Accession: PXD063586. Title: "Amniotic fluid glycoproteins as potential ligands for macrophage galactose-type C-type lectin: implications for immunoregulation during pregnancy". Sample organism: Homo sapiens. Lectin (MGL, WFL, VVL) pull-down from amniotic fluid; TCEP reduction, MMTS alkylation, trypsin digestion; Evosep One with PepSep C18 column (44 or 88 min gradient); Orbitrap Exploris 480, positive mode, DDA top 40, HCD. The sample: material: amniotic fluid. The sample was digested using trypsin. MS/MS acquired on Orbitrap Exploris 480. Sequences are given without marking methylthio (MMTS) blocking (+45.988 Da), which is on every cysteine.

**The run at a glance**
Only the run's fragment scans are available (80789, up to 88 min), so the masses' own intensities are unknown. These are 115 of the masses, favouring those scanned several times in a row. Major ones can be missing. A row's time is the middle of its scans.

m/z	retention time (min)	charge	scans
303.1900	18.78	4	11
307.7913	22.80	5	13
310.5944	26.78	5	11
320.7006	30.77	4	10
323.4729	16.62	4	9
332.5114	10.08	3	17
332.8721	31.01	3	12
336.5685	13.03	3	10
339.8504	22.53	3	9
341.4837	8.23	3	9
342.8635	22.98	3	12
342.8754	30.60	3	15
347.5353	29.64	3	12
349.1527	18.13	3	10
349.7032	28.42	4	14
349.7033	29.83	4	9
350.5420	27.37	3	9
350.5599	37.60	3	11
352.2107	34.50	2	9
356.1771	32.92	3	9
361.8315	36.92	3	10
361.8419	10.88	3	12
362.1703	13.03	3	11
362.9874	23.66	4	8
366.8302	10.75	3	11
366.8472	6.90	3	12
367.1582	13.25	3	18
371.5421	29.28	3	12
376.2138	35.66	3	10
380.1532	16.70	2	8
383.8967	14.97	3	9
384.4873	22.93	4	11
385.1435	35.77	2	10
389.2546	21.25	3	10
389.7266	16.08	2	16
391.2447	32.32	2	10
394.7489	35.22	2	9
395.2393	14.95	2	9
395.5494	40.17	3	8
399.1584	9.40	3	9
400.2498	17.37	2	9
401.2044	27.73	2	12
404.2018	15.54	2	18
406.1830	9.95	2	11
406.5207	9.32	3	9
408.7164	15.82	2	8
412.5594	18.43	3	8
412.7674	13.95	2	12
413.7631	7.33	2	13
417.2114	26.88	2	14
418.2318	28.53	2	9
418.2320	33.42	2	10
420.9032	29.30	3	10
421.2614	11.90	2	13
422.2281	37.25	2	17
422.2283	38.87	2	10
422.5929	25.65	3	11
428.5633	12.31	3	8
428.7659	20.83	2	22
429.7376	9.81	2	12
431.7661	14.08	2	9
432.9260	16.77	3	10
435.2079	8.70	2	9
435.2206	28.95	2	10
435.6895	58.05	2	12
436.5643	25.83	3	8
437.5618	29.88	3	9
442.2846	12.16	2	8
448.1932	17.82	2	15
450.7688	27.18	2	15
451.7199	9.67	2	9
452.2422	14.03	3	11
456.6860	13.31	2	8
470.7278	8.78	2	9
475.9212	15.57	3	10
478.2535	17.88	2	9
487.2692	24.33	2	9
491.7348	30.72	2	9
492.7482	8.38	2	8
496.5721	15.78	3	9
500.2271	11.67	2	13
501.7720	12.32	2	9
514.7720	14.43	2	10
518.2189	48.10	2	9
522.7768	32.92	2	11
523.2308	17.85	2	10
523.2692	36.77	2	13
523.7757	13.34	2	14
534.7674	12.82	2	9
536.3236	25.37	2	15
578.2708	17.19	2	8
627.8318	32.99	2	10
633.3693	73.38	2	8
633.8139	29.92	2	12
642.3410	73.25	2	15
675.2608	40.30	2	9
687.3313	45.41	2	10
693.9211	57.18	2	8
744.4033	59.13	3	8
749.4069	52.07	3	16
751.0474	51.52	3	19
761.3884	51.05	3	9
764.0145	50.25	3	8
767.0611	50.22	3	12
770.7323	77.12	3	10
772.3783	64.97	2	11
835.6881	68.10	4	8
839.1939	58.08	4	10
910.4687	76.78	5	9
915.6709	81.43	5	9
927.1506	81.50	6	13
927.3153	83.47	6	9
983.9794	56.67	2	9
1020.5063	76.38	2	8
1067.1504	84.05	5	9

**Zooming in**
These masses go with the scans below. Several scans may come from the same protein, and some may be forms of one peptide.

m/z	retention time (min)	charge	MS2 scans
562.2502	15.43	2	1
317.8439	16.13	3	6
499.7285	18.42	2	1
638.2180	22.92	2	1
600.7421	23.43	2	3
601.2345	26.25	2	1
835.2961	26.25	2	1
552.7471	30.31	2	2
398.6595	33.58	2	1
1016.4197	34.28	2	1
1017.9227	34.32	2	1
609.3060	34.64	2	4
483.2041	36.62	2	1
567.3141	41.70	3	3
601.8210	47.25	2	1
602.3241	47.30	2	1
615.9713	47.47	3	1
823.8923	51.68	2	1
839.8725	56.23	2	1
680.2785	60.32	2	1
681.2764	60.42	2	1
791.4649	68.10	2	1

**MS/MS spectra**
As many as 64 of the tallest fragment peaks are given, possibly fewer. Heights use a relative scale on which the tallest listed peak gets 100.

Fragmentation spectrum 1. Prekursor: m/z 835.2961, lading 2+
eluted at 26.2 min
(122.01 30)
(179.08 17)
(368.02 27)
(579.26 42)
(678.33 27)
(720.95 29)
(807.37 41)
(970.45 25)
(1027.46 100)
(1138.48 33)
Likeliest peptide: CSCEQGYEVTSDEK
Confidence in the match: probable
Protein: Latent-transforming growth factor beta-binding protein 2 (LTBP2, Q14767)
Fragment matches: 579.26: y5; 678.33: y6; 807.37: y7; 1027.46: y9; 1138.48: y10-NH3; 368.02: b3-H2O; 122.01: a1

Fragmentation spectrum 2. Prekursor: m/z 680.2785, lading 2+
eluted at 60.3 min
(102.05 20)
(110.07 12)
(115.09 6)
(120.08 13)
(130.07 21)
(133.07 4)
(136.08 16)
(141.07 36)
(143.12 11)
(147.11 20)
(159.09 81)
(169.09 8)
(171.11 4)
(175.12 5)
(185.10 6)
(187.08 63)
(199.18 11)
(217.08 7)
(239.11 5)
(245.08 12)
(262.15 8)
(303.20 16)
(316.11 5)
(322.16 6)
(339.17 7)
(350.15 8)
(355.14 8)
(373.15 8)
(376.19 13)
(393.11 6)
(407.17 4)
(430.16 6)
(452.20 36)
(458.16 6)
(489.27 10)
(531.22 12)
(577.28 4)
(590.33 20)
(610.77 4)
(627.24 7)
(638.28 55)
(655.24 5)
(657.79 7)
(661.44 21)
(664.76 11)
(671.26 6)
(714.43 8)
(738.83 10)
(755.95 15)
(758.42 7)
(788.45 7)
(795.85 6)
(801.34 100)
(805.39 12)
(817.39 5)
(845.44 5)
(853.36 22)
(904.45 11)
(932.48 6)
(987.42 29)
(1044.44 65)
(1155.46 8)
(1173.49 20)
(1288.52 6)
Likeliest peptide: ADEGWYWCGVK
Confidence in the match: confident
Protein: Polymeric immunoglobulin receptor (PIGR, P01833)
Fragment matches: 147.11: y1; 303.20: y3; 452.20: y4; 638.28: y5; 801.34: y6; 987.42: y7; 1044.44: y8; 1173.49: y9; 1288.52: y10; 316.11: b3; 1155.46: y9-H2O; 393.11: internal-WCG; 407.17: internal-GWY; 102.05: imm. E; 136.08: imm. Y

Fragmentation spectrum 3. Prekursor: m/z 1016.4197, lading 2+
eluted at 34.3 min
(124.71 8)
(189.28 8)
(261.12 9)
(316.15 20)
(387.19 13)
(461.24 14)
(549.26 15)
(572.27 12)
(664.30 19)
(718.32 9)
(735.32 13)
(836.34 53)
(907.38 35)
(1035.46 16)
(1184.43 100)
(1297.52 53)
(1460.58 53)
Likeliest peptide: LSDAGQYLCQAGDDSNSNK
Confidence in the match: confident
Protein: Polymeric immunoglobulin receptor (PIGR, P01833)
Fragment matches: 549.26: y5; 664.30: y6; 836.34: y8; 907.38: y9; 1184.43: y11; 1297.52: y12; 1460.58: y13; 316.15: b3; 387.19: b4; 572.27: b6; 735.32: b7

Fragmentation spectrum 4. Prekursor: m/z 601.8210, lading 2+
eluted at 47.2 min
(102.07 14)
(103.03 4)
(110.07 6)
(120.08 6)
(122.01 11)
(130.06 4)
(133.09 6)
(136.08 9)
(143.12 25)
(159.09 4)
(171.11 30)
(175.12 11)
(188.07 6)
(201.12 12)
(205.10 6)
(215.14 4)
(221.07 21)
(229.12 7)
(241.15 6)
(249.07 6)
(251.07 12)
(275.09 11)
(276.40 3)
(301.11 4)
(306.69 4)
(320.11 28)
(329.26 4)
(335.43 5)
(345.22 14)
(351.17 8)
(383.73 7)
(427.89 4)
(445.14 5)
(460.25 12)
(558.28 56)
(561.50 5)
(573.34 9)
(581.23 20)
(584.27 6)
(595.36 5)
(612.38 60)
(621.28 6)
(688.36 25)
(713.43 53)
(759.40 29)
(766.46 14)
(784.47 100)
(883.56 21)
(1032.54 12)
Likeliest peptide: GLCVATPVQLR
Confidence in the match: confident
Protein: Complement C4-A (C4A, P0C0L4) (or a close relative)
Fragment matches: 175.12: y1; 612.38: y5; 306.69: y5²⁺; 713.43: y6; 784.47: y7; 1032.54: y9; 171.11: b2; 320.11: b3; 766.46: y7-H2O; 383.73: y7-H2O²⁺; 143.12: a2; 249.07: internal-CV

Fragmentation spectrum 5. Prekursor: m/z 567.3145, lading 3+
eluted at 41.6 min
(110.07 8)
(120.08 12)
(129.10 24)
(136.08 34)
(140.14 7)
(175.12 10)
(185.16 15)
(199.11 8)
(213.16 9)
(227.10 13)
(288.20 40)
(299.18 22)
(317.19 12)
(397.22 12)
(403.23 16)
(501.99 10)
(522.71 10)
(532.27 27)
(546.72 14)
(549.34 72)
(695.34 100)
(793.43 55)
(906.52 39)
Likeliest peptide: VLKPEPELVYEDLR
Confidence in the match: confident
Protein: Polymeric immunoglobulin receptor (PIGR, P01833)
Fragment matches: 175.12: y1; 288.20: y2; 403.23: y3; 532.27: y4; 695.34: y5; 213.16: b2; 793.43: b7; 397.22: b7²⁺; 906.52: b8; 549.34: b5-H2O; 185.16: a2; 199.11: internal-PE-CO; 227.10: internal-PE; 136.08: imm. Y

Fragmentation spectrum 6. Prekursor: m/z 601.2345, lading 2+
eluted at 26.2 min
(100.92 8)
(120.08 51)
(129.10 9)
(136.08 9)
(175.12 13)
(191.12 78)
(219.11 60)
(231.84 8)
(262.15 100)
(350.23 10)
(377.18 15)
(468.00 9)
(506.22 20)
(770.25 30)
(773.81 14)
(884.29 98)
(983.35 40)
Likeliest peptide: AFVNCDEN(deam)SR
Confidence in the match: confident
Protein: Polymeric immunoglobulin receptor (PIGR, P01833)
Fragment matches: 175.12: y1; 262.15: y2; 377.18: y3; 506.22: y4; 884.29: y7; 983.35: y8; 219.11: b2; 191.12: a2; 120.08: imm. F

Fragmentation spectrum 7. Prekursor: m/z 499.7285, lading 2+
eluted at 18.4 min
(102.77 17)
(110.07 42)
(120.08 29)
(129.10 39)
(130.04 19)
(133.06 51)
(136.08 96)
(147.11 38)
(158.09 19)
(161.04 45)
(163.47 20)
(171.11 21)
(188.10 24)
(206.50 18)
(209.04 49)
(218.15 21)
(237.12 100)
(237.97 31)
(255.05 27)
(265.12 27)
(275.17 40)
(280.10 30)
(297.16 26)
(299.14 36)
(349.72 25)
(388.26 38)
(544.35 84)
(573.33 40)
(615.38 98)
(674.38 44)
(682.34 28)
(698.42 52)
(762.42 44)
Likeliest peptide: SCM(ox)AGVLGAK
Confidence in the match: confident
Protein: Fibulin-2 (FBLN2, P98095)
Fragment matches: 147.11: y1; 218.15: y2; 275.17: y3; 388.26: y4; 544.35: y6; 615.38: y7; 762.42: y8; 698.42: y8-CH4SO; 209.04: a2

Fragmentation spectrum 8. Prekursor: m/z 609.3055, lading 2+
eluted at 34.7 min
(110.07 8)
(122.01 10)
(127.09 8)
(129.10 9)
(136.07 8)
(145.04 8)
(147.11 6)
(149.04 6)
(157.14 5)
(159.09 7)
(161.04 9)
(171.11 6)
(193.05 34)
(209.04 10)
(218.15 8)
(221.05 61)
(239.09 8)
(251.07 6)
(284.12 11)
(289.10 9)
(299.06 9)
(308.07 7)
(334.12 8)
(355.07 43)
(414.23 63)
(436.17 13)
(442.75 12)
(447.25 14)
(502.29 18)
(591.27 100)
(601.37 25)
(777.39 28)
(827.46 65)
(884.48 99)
Likeliest peptide: CALGPEVANVAK
Confidence in the match: confident
Protein: Polymeric immunoglobulin receptor (PIGR, P01833)
Fragment matches: 147.11: y1; 218.15: y2; 502.29: y5; 601.37: y6; 827.46: y8; 414.23: y8²⁺; 884.48: y9; 442.75: y9²⁺; 334.12: b3; 129.10: y1-H2O; 122.01: a1; 193.05: a2; 171.11: internal-LG; 284.12: internal-GPE

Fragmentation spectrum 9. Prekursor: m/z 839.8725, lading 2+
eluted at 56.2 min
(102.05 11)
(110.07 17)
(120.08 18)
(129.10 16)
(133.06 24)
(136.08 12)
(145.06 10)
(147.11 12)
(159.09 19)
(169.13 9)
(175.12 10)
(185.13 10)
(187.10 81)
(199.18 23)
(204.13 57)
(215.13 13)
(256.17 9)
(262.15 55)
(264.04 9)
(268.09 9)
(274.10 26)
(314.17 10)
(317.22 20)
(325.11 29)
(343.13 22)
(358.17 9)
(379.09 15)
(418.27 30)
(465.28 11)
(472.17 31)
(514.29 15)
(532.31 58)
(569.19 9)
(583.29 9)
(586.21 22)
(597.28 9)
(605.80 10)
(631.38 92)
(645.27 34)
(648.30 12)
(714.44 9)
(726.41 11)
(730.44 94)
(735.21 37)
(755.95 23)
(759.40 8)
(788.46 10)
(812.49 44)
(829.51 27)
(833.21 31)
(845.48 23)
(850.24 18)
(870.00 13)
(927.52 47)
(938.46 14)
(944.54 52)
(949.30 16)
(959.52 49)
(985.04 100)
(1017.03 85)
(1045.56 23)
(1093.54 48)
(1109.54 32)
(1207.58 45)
Likeliest peptide: (pyro)-QSSGENCDVVVNTLGK
Confidence in the match: confident
Protein: Polymeric immunoglobulin receptor (PIGR, P01833)
Fragment matches: 147.11: y1; 317.22: y3; 418.27: y4; 532.31: y5; 631.38: y6; 730.44: y7; 829.51: y8; 944.54: y9; 1093.54: y10; 1207.58: y11; 343.13: b4; 472.17: b5; 586.21: b6; 735.21: b7; 850.24: b8; 949.30: b9; 129.10: y1-H2O; 812.49: y8-NH3; 927.52: y9-NH3; 268.09: b3-H2O; 325.11: b4-H2O; 569.19: b6-NH3; 833.21: b8-NH3; 145.06: internal-SG; 274.10: internal-SGE; 314.17: internal-DVV; 102.05: imm. E

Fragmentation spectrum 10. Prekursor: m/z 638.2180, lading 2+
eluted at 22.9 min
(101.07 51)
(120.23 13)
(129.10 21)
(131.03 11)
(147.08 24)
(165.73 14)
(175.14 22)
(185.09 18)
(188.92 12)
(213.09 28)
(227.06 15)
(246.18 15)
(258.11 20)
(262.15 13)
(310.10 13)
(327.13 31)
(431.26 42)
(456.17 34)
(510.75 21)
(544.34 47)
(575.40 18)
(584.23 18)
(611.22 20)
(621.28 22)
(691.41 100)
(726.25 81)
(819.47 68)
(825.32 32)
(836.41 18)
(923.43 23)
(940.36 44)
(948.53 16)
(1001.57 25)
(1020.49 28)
Likeliest peptide: GCQDVDECASR at M+1
Confidence in the match: confident
Protein: Latent-transforming growth factor beta-binding protein 2 (LTBP2, Q14767)
Fragment matches: 262.15: y2; 611.22: y5; 726.25: y6; 825.32: y7; 940.36: y8; 101.07: imm. Q

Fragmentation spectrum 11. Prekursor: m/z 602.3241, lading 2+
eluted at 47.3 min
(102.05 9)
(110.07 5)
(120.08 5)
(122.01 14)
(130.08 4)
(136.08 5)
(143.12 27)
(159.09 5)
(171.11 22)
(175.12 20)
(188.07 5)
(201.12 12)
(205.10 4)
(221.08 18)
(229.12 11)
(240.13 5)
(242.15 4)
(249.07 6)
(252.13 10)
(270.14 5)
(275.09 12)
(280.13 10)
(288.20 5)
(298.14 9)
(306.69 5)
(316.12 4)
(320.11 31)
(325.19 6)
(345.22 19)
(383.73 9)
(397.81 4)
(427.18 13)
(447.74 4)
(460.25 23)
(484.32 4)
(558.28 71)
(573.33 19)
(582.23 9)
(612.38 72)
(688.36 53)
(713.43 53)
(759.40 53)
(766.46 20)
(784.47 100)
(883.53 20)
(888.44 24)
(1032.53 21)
Likeliest peptide: GLCVATPVQLR at M+1
Confidence in the match: confident
Protein: Complement C4-A (C4A, P0C0L4) (or a close relative)
Fragment matches: 175.12: y1; 288.20: y2; 612.38: y5; 306.69: y5²⁺; 713.43: y6; 784.47: y7; 883.53: y8; 1032.53: y9; 171.11: b2; 320.11: b3; 766.46: y7-H2O; 383.73: y7-H2O²⁺; 143.12: a2; 221.08: internal-CV-CO; 242.15: internal-QL; 249.07: internal-CV; 252.13: internal-ATP-H2O; 270.14: internal-ATP; 325.19: internal-PVQ

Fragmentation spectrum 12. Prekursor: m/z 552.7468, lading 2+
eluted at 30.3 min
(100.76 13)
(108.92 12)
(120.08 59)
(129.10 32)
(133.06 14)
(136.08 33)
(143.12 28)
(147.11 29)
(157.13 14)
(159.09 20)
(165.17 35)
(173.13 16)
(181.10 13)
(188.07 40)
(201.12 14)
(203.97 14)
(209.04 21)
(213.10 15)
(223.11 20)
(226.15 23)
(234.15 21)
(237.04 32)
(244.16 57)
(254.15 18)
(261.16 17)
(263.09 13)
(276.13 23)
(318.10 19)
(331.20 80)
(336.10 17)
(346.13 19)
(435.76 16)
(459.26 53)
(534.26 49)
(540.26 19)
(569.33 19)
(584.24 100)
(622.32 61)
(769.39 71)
Likeliest peptide: CSVFYGAPSK
Confidence in the match: confident
Protein: Complement C4-A (C4A, P0C0L4) (or a close relative)
Fragment matches: 147.11: y1; 234.15: y2; 331.20: y3; 459.26: y5; 622.32: y6; 769.39: y7; 237.04: b2; 336.10: b3; 129.10: y1-H2O; 318.10: b3-H2O; 209.04: a2; 120.08: imm. F; 136.08: imm. Y

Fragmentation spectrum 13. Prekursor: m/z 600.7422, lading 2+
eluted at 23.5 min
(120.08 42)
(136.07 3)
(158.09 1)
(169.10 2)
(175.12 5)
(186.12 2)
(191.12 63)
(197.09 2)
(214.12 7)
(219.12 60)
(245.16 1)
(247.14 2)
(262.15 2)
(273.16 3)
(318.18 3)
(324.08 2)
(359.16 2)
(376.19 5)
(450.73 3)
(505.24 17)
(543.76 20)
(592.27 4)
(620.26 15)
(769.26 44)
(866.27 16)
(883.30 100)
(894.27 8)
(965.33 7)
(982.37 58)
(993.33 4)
Relative to scan 6, this peptide measures about 0.98 Da lighter. The peaks in common include that scan's y1 and y2. Shifted by that mass: scan 6's y3 to 376.19, y4 to 505.24, y7 to 883.30, y8 to 982.37.
Likeliest peptide: AFVNCDENSR
Confidence in the match: confident
Protein: Polymeric immunoglobulin receptor (PIGR, P01833)
Fragment matches: 175.12: y1; 262.15: y2; 376.19: y3; 505.24: y4; 620.26: y5; 769.26: y6; 883.30: y7; 982.37: y8; 318.18: b3; 158.09: y1-NH3; 359.16: y3-NH3; 866.27: y7-NH3; 191.12: a2; 186.12: internal-VN-CO; 214.12: internal-VN; 247.14: internal-FV; 120.08: imm. F

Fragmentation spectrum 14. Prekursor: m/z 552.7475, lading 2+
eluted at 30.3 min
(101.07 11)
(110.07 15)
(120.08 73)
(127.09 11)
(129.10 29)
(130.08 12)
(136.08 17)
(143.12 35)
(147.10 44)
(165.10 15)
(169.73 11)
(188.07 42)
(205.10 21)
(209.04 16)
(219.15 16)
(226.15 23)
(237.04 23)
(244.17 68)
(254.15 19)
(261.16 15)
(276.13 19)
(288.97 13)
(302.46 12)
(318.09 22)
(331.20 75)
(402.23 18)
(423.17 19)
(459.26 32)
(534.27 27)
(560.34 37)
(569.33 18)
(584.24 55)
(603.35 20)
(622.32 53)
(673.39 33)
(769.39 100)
The same precursor as scan 12 and at about the same time. Recurring here: scan 12's b2, y3, y5, y6 and y7.
Likeliest peptide: CSVFYGAPSK
Confidence in the match: confident
Protein: Complement C4-A (C4A, P0C0L4) (or a close relative)
Fragment matches: 331.20: y3; 402.23: y4; 459.26: y5; 622.32: y6; 769.39: y7; 237.04: b2; 129.10: y1-H2O; 318.09: b3-H2O; 209.04: a2; 120.08: imm. F; 136.08: imm. Y

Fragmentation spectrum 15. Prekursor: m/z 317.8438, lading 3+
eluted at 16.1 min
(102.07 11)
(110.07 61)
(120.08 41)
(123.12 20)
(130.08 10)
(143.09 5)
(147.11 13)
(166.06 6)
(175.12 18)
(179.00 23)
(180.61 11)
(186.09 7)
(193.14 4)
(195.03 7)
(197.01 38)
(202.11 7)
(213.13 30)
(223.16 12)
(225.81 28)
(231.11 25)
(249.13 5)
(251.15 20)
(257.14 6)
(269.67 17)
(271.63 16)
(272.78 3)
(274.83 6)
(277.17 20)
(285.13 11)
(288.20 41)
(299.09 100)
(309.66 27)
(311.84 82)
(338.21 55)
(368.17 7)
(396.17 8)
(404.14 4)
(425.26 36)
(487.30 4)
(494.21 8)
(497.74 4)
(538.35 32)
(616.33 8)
Likeliest peptide: EFHLHLR
Confidence in the match: confident
Protein: Complement C4-A (C4A, P0C0L4) (or a close relative)
Fragment matches: 175.12: y1; 288.20: y2; 425.26: y3; 213.13: y3²⁺; 538.35: y4; 269.67: y4²⁺; 338.21: y5²⁺; 225.81: y5³⁺; 274.83: y6³⁺; 396.17: b3-H2O; 249.13: a2; 311.84: precursor-H2O³⁺; 223.16: internal-HL-CO; 251.15: internal-HL; 257.14: internal-FH-CO; 285.13: internal-FH; 110.07: imm. H; 120.08: imm. F

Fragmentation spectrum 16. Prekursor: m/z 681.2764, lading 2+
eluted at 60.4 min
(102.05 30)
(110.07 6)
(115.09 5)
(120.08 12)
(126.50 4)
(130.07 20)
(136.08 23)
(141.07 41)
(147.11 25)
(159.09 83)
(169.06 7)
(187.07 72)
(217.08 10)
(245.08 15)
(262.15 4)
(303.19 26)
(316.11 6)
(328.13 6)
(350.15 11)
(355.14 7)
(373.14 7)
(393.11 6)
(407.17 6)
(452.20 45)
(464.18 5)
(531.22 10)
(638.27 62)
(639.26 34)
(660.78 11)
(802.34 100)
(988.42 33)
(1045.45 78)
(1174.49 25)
Likeliest peptide: ADEGWYWCGVK at M+2
Confidence in the match: probable
Protein: Polymeric immunoglobulin receptor (PIGR, P01833)
Fragment matches: 147.11: y1; 452.20: y4; 638.27: y5; 187.07: b2; 316.11: b3; 373.14: b4; 169.06: b2-H2O; 393.11: internal-WCG; 407.17: internal-GWY; 102.05: imm. E; 136.08: imm. Y

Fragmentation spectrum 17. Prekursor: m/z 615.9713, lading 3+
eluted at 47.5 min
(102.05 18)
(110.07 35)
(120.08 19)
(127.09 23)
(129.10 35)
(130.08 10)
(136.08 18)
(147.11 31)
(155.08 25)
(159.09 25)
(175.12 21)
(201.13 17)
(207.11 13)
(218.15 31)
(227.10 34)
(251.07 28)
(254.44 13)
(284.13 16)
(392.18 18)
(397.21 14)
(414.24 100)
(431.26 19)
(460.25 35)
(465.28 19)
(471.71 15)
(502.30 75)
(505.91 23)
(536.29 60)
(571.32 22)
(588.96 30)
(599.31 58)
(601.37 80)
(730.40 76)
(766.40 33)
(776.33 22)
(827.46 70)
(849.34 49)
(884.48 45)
Compared with scan 8, this peptide measures about 628.30 Da heavier. Recurring here: that scan's y1, y2, y5, y6, y8, y8²⁺ and y9.
Likeliest peptide: GSVTFHCALGPEVANVAK
Confidence in the match: confident
Protein: Polymeric immunoglobulin receptor (PIGR, P01833)
Fragment matches: 147.11: y1; 218.15: y2; 431.26: y4; 502.30: y5; 601.37: y6; 730.40: y7; 827.46: y8; 414.24: y8²⁺; 884.48: y9; 849.34: b8; 129.10: y1-H2O; 201.13: y2-NH3; 127.09: internal-GP-CO; 155.08: internal-GP; 227.10: internal-PE; 284.13: internal-GPE; 397.21: internal-LGPE; 102.05: imm. E; 110.07: imm. H; 120.08: imm. F

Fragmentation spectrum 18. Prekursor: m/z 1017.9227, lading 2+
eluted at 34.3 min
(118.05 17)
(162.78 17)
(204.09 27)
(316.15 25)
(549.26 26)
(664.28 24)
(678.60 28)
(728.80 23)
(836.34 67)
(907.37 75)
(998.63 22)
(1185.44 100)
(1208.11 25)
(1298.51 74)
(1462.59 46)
Likeliest peptide: LSDAGQYLCQ(deam)AGDDSNSNK at M+2
Confidence in the match: possible
Close rivals: LSDAGQYLCQAGDDSNSNK at M+3 (unlikely); LSDAGQ(deam)YLCQAGDDSNSNK at M+2 (unlikely)
The extra dalton could be deamidation or an isotope peak.
Protein: Polymeric immunoglobulin receptor (PIGR, P01833)
Fragment matches (top candidate): 549.26: y5; 664.28: y6; 836.34: y8; 907.37: y9; 1298.51: y12; 316.15: b3

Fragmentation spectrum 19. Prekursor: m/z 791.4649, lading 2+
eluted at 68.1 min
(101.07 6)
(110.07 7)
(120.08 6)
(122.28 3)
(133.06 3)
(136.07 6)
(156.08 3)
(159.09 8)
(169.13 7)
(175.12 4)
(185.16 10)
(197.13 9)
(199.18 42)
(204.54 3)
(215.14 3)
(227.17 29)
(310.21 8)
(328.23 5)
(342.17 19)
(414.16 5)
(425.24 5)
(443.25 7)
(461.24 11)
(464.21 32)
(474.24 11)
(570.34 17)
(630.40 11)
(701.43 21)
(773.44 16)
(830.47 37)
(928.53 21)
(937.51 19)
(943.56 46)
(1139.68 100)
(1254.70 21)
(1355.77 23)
Likeliest peptide: LLTDPVLEAGVSLVR
Confidence in the match: confident
Protein: Macrophage colony-stimulating factor 1 receptor (CSF1R, P07333)
Fragment matches: 175.12: y1; 630.40: y6; 701.43: y7; 830.47: y8; 943.56: y9; 1139.68: y11; 570.34: y11²⁺; 1254.70: y12; 1355.77: y13; 328.23: b3; 443.25: b4; 310.21: b3-H2O; 425.24: b4-H2O; 199.18: a2; 169.13: internal-PV-CO; 197.13: internal-PV; 215.14: internal-LT

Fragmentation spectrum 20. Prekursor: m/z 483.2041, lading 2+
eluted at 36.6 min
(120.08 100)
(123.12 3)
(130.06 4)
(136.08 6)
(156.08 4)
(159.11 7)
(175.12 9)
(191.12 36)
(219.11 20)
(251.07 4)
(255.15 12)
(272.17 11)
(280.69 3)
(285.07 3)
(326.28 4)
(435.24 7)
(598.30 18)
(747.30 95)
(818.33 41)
Likeliest peptide: FACYYPR
Confidence in the match: confident
Protein: Complement C4-A (C4A, P0C0L4) (or a close relative)
Fragment matches: 175.12: y1; 272.17: y2; 435.24: y3; 598.30: y4; 747.30: y5; 818.33: y6; 219.11: b2; 255.15: y2-NH3; 191.12: a2; 120.08: imm. F; 136.08: imm. Y

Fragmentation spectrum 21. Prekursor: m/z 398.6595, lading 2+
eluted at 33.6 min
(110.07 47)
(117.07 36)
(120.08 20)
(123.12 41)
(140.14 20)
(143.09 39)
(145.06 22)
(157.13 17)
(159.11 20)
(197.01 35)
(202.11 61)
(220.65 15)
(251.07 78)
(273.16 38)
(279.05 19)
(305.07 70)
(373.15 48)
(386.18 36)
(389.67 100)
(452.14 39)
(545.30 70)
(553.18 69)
Likeliest peptide: GSVTFHC
Confidence in the match: probable
Protein: Polymeric immunoglobulin receptor (PIGR, P01833)
Fragment matches: 305.07: y2; 452.14: y3; 553.18: y4; 145.06: b2; 117.07: a2; 110.07: imm. H; 120.08: imm. F

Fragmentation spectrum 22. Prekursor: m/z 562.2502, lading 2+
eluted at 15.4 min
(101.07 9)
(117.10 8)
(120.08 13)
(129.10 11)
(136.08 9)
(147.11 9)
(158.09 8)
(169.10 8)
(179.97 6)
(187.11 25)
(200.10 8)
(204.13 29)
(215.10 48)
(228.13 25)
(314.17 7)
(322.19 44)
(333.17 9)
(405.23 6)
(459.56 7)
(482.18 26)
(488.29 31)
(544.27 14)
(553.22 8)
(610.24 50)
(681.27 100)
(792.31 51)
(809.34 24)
Likeliest peptide: VDVQAGACEGK at M+1
Confidence in the match: confident
Protein: Complement C4-A (C4A, P0C0L4) (or a close relative)
Fragment matches: 147.11: y1; 204.13: y2; 333.17: y3; 482.18: y4; 553.22: y5; 610.24: y6; 681.27: y7; 809.34: y8; 215.10: b2; 314.17: b3; 129.10: y1-H2O; 792.31: y8-NH3; 187.11: a2; 200.10: internal-QA; 228.13: internal-VQ; 101.07: imm. Q

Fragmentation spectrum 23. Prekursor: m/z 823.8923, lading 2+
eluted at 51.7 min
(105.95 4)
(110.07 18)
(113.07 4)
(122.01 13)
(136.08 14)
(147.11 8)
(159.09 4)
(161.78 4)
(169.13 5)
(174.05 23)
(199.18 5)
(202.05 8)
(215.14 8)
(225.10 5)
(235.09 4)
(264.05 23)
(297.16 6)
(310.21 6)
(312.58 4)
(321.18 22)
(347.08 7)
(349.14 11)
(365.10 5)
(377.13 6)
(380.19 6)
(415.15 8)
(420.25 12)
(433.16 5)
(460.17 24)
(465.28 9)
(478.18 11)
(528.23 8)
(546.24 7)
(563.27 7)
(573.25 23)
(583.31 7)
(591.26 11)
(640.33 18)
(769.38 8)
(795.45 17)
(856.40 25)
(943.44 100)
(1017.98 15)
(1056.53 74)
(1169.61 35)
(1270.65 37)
Likeliest peptide: GGCITLISSEGYVSSK
Confidence in the match: confident
Protein: Polymeric immunoglobulin receptor (PIGR, P01833)
Fragment matches: 147.11: y1; 321.18: y3; 420.25: y4; 583.31: y5; 640.33: y6; 769.38: y7; 856.40: y8; 943.44: y9; 1056.53: y10; 1169.61: y11; 1270.65: y12; 264.05: b3; 377.13: b4; 478.18: b5; 591.26: b6; 460.17: b5-H2O; 573.25: b6-H2O; 349.14: a4; 215.14: internal-IT; 136.08: imm. Y

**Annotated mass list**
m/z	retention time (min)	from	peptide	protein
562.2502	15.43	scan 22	VDVQAGACEGK at M+1	C4A (or a close relative)
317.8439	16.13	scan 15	EFHLHLR	C4A (or a close relative)
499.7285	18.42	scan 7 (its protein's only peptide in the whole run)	SCM(ox)AGVLGAK	FBLN2 (rests on one peptide)
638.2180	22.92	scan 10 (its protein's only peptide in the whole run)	GCQDVDECASR at M+1	LTBP2 (rests on one peptide)
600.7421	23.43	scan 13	AFVNCDENSR	PIGR
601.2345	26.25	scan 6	AFVNCDEN(deam)SR	PIGR
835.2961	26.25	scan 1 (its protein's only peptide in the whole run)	CSCEQGYEVTSDEK	LTBP2 (rests on one peptide)
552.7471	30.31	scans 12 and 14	CSVFYGAPSK	C4A (or a close relative)
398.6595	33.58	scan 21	GSVTFHC	PIGR
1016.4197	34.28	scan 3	LSDAGQYLCQAGDDSNSNK	PIGR
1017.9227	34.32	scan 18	LSDAGQYLCQ(deam)AGDDSNSNK at M+2 (uncertain)	PIGR
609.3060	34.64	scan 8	CALGPEVANVAK	PIGR
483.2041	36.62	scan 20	FACYYPR	C4A (or a close relative)
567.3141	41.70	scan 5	VLKPEPELVYEDLR	PIGR
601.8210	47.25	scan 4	GLCVATPVQLR	C4A (or a close relative)
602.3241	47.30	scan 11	GLCVATPVQLR at M+1	C4A (or a close relative)
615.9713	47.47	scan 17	GSVTFHCALGPEVANVAK	PIGR
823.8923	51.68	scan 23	GGCITLISSEGYVSSK	PIGR
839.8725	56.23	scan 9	(pyro)-QSSGENCDVVVNTLGK	PIGR
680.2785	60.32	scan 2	ADEGWYWCGVK	PIGR
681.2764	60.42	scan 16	ADEGWYWCGVK at M+2	PIGR
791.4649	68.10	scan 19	LLTDPVLEAGVSLVR	CSF1R

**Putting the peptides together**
- Scans 1 and 10: 2 peptides of Latent-transforming growth factor beta-binding protein 2 (LTBP2, Q14767). These scans cover residues 1034-1058 of its 1821 residues.
- Scans 2, 3, 5, 6, 8, 9, 13, 16, 17, 18, 21 and 23: 9 peptides of Polymeric immunoglobulin receptor (PIGR, P01833). These scans cover residues 62-77, 212-230, 237-268, 273-288, 516-525 and 537-547 of its 764 residues.
- Scans 4, 11, 12, 14, 15, 20 and 22: 5 peptides of Complement C4-A (C4A, P0C0L4). These scans cover residues 560-570, 818-828, 832-838, 1566-1575 and 1616-1622 of its 1744 residues. Each could also come from a close relative.